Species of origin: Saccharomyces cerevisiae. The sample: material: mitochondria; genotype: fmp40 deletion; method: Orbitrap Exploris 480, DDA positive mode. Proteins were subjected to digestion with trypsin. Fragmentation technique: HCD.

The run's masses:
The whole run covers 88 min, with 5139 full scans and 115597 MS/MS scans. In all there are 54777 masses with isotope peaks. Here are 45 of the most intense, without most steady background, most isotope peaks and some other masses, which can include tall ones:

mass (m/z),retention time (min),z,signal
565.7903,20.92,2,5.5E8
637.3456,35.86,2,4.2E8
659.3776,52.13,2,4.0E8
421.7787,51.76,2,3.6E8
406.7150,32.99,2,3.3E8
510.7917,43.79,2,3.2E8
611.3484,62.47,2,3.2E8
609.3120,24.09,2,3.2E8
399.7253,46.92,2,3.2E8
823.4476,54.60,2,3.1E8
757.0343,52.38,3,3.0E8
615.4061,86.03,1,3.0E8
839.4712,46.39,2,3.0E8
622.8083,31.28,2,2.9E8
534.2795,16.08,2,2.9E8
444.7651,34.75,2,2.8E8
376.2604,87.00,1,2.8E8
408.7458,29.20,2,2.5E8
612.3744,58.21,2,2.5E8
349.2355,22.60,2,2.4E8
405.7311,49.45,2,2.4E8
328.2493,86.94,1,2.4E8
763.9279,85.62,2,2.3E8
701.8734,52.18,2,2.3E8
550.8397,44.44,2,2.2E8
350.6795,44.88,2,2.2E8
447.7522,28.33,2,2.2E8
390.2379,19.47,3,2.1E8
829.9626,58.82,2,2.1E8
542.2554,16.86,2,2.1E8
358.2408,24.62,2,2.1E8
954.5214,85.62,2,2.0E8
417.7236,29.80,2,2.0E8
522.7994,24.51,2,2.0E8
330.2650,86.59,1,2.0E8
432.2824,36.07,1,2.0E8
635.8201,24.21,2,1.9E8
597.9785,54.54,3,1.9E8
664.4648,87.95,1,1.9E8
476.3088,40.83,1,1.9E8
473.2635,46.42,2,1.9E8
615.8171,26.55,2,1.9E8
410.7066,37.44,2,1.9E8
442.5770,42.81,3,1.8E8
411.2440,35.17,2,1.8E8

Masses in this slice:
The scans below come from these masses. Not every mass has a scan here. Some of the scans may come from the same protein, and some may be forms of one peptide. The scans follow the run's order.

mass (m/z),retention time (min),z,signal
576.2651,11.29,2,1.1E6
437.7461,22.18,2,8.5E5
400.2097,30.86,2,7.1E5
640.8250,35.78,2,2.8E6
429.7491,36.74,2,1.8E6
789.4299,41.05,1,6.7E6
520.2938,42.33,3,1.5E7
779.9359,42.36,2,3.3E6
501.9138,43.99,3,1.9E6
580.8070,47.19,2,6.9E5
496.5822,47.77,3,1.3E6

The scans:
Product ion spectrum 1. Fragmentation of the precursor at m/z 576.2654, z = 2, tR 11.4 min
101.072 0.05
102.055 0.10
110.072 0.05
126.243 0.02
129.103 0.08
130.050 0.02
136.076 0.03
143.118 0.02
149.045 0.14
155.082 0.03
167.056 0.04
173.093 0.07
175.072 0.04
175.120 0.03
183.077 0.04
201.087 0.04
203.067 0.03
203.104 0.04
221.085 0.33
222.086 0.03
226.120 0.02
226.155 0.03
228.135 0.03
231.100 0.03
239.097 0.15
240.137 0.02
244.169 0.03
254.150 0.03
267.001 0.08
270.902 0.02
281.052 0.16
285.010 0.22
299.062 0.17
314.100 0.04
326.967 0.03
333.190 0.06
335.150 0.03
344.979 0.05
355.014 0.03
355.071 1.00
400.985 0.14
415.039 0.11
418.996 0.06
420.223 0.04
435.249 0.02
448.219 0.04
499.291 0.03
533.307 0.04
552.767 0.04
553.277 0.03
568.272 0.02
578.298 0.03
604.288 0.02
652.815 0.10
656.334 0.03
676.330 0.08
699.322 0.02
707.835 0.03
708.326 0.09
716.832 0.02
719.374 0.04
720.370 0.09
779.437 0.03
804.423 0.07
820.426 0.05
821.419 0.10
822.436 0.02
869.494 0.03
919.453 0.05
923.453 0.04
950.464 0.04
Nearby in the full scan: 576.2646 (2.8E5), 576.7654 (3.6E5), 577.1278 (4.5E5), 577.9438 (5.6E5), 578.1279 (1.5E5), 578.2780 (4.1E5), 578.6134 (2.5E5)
Match: DSETGELSGTR, probable, 90%
Source protein: Tricarboxylate transport protein (CTP1, P38152)
Assigned peaks:
102.055: imm. E
175.072: a(2)
175.120: y(1)
203.067: b(2)
314.100: b(3)-18
333.190: y(3)
420.223: y(4)
533.307: y(5)
719.374: y(7)
820.426: y(8)

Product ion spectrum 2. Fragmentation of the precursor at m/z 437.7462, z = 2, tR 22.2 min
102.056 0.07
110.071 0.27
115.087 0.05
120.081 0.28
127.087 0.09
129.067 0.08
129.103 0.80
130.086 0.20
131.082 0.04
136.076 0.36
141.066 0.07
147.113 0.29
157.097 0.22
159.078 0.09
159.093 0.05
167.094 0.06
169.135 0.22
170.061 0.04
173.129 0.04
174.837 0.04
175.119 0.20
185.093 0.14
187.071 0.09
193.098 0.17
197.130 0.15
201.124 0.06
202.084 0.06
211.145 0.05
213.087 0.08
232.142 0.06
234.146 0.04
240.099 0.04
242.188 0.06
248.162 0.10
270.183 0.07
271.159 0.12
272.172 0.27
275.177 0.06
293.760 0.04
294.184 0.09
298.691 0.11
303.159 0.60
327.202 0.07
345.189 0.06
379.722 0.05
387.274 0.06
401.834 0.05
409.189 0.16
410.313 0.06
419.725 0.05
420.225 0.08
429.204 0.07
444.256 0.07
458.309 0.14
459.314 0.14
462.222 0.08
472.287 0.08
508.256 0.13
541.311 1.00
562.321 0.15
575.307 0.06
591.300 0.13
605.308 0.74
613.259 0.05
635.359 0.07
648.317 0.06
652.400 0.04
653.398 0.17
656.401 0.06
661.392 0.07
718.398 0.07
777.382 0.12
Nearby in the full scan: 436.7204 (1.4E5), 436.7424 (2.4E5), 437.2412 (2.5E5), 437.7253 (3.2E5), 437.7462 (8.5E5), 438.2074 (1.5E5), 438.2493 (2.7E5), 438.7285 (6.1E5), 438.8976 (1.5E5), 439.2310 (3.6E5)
Match: GVLPVSM(ox)R, secure, 99%
Source protein: Tricarboxylate transport protein (CTP1, P38152)
Assigned peaks:
129.103: a(2)
157.097: b(2)
175.119: y(1)
242.188: a(3)
270.183: b(3)
271.159: y(5)-64^2
303.159: y(5)^2
345.189: y(3)-64
409.189: y(3)
444.256: y(4)-64
508.256: y(4)
541.311: y(5)-64
605.308: y(5)
718.398: y(6)

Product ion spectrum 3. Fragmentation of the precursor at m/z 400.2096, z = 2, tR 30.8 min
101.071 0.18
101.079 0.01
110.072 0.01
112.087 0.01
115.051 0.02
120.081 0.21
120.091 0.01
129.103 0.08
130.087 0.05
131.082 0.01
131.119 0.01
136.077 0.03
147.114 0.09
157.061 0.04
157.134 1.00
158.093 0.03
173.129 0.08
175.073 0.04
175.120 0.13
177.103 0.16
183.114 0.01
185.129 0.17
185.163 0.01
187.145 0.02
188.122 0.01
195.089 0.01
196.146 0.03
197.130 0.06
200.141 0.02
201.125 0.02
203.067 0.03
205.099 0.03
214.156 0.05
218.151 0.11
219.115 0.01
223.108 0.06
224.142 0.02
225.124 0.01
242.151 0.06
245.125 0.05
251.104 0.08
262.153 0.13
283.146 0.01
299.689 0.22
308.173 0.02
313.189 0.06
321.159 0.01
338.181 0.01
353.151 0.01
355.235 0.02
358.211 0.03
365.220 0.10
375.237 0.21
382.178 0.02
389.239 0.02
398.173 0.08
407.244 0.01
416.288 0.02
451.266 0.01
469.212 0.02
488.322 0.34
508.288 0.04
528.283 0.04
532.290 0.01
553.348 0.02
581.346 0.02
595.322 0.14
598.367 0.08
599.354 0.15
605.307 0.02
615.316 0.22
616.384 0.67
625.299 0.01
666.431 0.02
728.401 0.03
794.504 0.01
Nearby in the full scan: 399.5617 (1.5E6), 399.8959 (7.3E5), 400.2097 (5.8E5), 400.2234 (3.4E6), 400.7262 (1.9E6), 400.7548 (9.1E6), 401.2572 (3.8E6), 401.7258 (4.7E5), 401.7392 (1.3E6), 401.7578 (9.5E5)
Match: GFSGLYR, favoured, 80%
Source protein: Tricarboxylate transport protein (CTP1, P38152), if the peptide is right
Assigned peaks:
112.087: imm. R-17
120.081: imm. F
136.077: imm. Y
158.093: y(1)-17
175.120: y(1)
177.103: a(2)
205.099: b(2)
321.159: y(2)-17
338.181: y(2)
451.266: y(3)
508.288: y(4)
595.322: y(5)
625.299: b(6)

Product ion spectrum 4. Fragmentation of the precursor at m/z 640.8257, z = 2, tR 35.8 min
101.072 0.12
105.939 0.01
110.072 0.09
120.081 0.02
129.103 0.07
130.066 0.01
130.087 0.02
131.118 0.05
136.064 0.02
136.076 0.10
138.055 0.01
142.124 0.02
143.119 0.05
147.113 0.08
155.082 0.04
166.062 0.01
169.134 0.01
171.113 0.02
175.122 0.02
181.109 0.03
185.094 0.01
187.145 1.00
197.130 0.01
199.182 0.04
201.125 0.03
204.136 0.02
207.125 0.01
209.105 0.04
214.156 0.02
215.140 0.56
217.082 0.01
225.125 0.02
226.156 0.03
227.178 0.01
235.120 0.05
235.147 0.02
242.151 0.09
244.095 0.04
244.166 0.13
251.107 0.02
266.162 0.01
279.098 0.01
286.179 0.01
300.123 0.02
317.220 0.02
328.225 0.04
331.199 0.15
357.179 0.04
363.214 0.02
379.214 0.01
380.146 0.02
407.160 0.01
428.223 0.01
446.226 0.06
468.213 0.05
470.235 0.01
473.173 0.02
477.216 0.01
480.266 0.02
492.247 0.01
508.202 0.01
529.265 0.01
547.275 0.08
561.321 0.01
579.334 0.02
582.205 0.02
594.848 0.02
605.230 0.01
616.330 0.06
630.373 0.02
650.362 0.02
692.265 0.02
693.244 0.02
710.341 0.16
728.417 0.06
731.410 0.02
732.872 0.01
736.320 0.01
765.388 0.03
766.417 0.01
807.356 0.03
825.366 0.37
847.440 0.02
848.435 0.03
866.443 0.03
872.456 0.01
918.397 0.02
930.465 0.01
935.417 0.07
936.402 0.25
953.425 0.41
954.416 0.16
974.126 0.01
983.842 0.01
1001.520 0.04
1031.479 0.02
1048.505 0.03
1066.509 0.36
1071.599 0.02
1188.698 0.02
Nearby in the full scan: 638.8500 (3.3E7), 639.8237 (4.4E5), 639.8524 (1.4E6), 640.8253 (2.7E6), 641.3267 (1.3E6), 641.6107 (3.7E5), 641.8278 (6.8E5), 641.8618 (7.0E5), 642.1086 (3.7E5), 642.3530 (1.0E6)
Match: TLIQDYTDSPK, secure, 99%
Source protein: Tricarboxylate transport protein (CTP1, P38152)
Assigned peaks:
101.072: imm. Q
129.103: y(1)-18
130.087: y(1)-17
136.076: imm. Y
147.113: y(1)
185.094: SP internal
187.145: a(2)
197.130: b(2)-18
199.182: LI-28 internal
215.140: b(2)
217.082: TD internal
226.156: y(2)-18
227.178: LI internal
244.095: QD internal
244.166: y(2)
279.098: DY internal
328.225: b(3)
331.199: y(3)
357.179: IQD internal
380.146: DYT internal
407.160: QDY internal
446.226: y(4)
468.213: y(8)-18^2
477.216: y(8)^2
508.202: QDYT internal
529.265: y(5)-18
547.275: y(5)
710.341: y(6)
807.356: y(7)-18
825.366: y(7)
935.417: y(8)-18
936.402: y(8)-17
953.425: y(8)
1048.505: y(9)-18
1066.509: y(9)
Another precursor seems to contribute: AVAHTVADTLQPGLPHKPLPSDLGK, charge 4, m/z 641.36; its peaks: b(2) 171.113, y(2) 204.136, b(3) 242.151, y(3) 317.220, y(6) 616.330, b(7) 650.362, b(8) 765.388, b(9) 866.443

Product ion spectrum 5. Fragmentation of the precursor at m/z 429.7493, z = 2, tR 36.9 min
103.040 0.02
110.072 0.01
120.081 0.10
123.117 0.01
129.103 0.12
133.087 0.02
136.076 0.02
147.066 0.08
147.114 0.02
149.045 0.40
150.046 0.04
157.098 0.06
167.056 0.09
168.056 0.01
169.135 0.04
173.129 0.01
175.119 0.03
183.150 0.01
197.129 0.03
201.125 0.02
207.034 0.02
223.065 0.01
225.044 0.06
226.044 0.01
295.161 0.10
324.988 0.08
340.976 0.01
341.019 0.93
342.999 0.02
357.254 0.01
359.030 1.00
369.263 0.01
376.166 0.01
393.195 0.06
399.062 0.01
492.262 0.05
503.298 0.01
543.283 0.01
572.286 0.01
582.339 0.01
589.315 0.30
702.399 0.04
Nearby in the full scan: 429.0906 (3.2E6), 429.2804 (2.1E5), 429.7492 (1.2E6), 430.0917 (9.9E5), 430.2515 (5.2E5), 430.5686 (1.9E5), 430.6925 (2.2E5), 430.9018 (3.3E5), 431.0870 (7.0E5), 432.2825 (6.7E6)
Against scan 2, this peptide measures about 15.99 Da lighter. Recurring here: that scan's b(2) and y(1). Shifted by that mass, divided by the ion's charge: scan 2's y(3) to 393.195, y(4) to 492.262, y(5) to 589.315, y(5)^2 to 295.161, y(6) to 702.399.
Match: GVLPVSMR, secure, 99%
Source protein: Tricarboxylate transport protein (CTP1, P38152)
Assigned peaks:
129.103: a(2)
157.098: b(2)
175.119: y(1)
295.161: y(5)^2
376.166: y(3)-17
393.195: y(3)
492.262: y(4)
572.286: y(5)-17
589.315: y(5)
702.399: y(6)

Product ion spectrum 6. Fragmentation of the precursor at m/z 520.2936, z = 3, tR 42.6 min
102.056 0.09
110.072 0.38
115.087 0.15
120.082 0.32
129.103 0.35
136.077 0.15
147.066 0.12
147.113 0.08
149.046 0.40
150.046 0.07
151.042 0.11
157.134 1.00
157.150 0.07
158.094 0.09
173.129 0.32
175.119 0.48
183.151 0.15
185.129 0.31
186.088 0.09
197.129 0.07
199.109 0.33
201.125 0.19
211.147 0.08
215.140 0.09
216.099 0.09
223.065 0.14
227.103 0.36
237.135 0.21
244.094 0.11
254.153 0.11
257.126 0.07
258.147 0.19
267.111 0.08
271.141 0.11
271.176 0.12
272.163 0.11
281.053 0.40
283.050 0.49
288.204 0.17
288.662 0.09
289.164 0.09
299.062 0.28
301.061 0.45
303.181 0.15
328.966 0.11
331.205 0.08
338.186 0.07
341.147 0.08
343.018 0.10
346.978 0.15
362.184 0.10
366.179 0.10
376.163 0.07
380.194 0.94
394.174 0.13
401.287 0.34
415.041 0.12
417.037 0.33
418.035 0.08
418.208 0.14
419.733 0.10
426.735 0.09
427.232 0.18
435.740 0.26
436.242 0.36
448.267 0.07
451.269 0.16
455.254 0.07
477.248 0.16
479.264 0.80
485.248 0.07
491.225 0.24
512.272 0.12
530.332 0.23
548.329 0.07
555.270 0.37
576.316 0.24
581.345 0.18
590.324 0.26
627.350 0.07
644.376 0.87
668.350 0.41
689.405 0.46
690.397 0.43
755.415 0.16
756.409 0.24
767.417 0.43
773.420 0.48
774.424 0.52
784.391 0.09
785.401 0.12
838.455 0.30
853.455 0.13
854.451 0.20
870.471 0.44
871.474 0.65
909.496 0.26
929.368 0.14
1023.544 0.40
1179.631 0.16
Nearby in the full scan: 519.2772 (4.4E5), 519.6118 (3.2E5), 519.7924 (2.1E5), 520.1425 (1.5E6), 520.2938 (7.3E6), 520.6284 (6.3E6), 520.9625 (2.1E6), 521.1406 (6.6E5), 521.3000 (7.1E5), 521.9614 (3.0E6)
Match: IEHVPLPENEIIR, secure, 99%
Source protein: Large ribosomal subunit protein mL61 (MRP49, P32388)
Assigned peaks:
102.056: imm. E
110.072: imm. H
158.094: y(1)-17
175.119: y(1)
215.140: a(2)
271.176: y(2)-17
288.204: y(2)
288.662: b(5)^2
341.147: PEN internal
362.184: b(3)-18
366.179: EHV internal
380.194: b(3)
401.287: y(3)
426.735: y(7)-18^2
435.740: y(7)^2
451.269: a(4)
479.264: b(4)
530.332: y(4)
576.316: b(5)
627.350: y(5)-17
644.376: y(5)
689.405: b(6)
755.415: y(6)-18
773.420: y(6)
870.471: y(7)

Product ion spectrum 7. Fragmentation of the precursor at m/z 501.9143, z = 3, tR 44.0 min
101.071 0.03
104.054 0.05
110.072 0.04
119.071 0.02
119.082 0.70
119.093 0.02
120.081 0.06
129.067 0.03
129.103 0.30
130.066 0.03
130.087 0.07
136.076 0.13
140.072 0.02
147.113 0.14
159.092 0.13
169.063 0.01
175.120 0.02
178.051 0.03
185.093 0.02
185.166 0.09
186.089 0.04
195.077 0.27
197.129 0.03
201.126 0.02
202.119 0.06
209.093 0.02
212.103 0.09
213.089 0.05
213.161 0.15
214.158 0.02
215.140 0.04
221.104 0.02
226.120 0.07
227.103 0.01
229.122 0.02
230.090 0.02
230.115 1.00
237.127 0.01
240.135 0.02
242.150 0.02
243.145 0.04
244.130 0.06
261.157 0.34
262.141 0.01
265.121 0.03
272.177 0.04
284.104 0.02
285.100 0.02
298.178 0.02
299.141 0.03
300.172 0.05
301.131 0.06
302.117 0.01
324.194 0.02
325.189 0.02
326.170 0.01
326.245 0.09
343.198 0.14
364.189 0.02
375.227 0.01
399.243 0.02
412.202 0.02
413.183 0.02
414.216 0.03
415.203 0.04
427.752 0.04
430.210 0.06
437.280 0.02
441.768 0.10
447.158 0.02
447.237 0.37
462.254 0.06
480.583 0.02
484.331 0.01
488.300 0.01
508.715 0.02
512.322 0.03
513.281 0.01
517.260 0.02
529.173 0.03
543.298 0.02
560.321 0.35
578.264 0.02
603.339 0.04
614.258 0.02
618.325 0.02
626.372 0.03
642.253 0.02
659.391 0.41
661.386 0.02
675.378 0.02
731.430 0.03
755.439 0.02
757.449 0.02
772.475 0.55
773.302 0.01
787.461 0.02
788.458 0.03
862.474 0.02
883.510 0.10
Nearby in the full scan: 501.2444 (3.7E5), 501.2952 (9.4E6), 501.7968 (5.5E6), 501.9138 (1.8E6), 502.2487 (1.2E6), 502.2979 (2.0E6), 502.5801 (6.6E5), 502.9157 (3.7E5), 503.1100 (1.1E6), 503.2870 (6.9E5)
Match: M(ox)HEDIMKDLLDK, probable, 90%
Source protein: Large ribosomal subunit protein mL61 (MRP49, P32388)
Assigned peaks:
104.054: imm. M
110.072: imm. H
129.103: y(1)-18
130.087: y(1)-17
147.113: y(1)
221.104: b(2)-64
244.130: y(2)-18
262.141: y(2)
285.100: b(2)
375.227: y(3)
480.583: p-64^3
488.300: y(4)
508.715: b(8)^2
529.173: b(4)
578.264: b(5)-64
603.339: y(5)
642.253: b(5)
731.430: y(6)
773.302: b(6)
862.474: y(7)
Another precursor seems to contribute: TQIVLWNK, charge 2, m/z 501.29; its peaks: b(2) 230.115, y(2) 261.157, b(3) 343.198, y(3) 447.237, y(4) 560.321, y(5) 659.391, y(6) 772.475

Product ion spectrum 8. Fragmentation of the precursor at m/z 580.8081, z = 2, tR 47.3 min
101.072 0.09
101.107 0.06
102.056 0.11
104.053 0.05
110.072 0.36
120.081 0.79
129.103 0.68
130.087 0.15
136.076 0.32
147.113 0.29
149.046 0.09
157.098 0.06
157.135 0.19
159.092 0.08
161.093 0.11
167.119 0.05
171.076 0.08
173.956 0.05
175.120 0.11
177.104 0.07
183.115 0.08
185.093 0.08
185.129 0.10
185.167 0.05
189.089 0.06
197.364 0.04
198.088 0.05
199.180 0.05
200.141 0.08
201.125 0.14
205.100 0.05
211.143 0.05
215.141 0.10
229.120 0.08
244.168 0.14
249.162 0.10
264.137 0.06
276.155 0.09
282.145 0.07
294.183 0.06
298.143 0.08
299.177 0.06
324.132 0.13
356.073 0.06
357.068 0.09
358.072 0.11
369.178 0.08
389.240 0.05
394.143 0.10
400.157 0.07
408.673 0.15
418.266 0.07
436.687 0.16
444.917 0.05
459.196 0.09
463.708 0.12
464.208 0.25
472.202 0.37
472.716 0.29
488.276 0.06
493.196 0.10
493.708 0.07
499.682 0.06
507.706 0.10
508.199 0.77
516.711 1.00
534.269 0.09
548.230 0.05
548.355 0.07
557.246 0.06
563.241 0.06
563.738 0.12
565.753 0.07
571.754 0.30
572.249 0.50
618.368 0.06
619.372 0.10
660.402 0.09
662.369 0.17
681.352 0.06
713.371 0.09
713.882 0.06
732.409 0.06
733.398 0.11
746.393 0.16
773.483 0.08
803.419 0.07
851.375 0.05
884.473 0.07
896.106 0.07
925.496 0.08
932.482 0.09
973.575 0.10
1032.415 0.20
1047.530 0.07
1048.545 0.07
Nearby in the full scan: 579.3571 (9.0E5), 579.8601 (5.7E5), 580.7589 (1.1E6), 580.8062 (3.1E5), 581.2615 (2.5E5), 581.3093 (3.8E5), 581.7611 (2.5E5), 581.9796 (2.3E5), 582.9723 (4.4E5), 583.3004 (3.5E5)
Match: no confident match

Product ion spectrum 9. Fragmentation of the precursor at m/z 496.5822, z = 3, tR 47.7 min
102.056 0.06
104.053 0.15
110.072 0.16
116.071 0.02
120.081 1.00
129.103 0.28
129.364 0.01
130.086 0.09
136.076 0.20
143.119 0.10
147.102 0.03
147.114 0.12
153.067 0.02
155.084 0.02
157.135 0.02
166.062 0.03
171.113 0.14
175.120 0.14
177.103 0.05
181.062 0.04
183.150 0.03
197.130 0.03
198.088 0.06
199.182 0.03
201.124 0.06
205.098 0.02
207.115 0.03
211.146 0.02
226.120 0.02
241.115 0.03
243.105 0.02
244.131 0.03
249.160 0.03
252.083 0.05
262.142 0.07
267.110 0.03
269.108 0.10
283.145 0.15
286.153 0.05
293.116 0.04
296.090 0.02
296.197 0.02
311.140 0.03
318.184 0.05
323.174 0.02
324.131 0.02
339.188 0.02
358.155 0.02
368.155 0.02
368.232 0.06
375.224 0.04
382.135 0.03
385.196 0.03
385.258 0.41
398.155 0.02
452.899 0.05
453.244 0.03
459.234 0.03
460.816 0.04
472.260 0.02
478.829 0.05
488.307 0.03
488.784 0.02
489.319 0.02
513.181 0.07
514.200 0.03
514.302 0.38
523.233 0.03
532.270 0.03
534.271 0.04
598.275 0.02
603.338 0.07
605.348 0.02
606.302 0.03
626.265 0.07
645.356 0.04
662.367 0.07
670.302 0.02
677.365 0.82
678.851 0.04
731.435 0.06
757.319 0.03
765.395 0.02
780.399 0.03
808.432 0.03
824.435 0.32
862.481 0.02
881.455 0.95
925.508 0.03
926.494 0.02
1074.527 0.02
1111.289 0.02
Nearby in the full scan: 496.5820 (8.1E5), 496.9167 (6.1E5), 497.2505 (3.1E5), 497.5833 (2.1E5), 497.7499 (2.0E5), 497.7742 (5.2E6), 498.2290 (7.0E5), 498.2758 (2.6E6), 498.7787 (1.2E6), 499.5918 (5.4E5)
Relative to scan 7, the neutral mass is about 16.00 Da lighter. The peaks in common include that scan's y(1), y(2), y(3), y(4), y(5), y(6) and y(7). Shifted by that mass: scan 7's b(2) to 269.108, b(4) to 513.181, b(5) to 626.265, b(6) to 757.319.
Match: MHEDIMKDLLDK, probable, 90%
Source protein: Large ribosomal subunit protein mL61 (MRP49, P32388)
Assigned peaks:
102.056: imm. E
104.053: imm. M
110.072: imm. H
129.103: y(1)-18
130.086: y(1)-17
147.114: y(1)
241.115: a(2)
244.131: y(2)-18
262.142: y(2)
269.108: b(2)
375.224: y(3)
398.155: b(3)
488.307: y(4)
513.181: b(4)
603.338: y(5)
626.265: b(5)
678.851: y(11)^2
731.435: y(6)
757.319: b(6)
862.481: y(7)

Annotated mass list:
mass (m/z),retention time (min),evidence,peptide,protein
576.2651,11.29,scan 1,DSETGELSGTR,CTP1
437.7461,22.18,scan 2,GVLPVSM(ox)R,CTP1
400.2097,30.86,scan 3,GFSGLYR (uncertain),"CTP1, if the peptide is right"
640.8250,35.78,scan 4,TLIQDYTDSPK,CTP1
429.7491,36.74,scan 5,GVLPVSMR,CTP1
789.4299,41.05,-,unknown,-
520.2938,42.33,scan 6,IEHVPLPENEIIR,MRP49
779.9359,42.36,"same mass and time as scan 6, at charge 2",IEHVPLPENEIIR,MRP49
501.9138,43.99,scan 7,M(ox)HEDIMKDLLDK,MRP49
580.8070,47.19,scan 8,unknown,-
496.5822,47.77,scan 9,MHEDIMKDLLDK,MRP49

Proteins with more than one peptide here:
- Scans 1, 2, 4 and 5: 3 peptides of Tricarboxylate transport protein (CTP1, P38152). These scans cover residues 100-110, 174-181 and 198-208 of its 299 residues. Scan 3 may belong here too.
- Scans 6, 7 and 9: 2 peptides of Large ribosomal subunit protein mL61 (MRP49, P32388). These scans cover residues 105-129 of its 137 residues.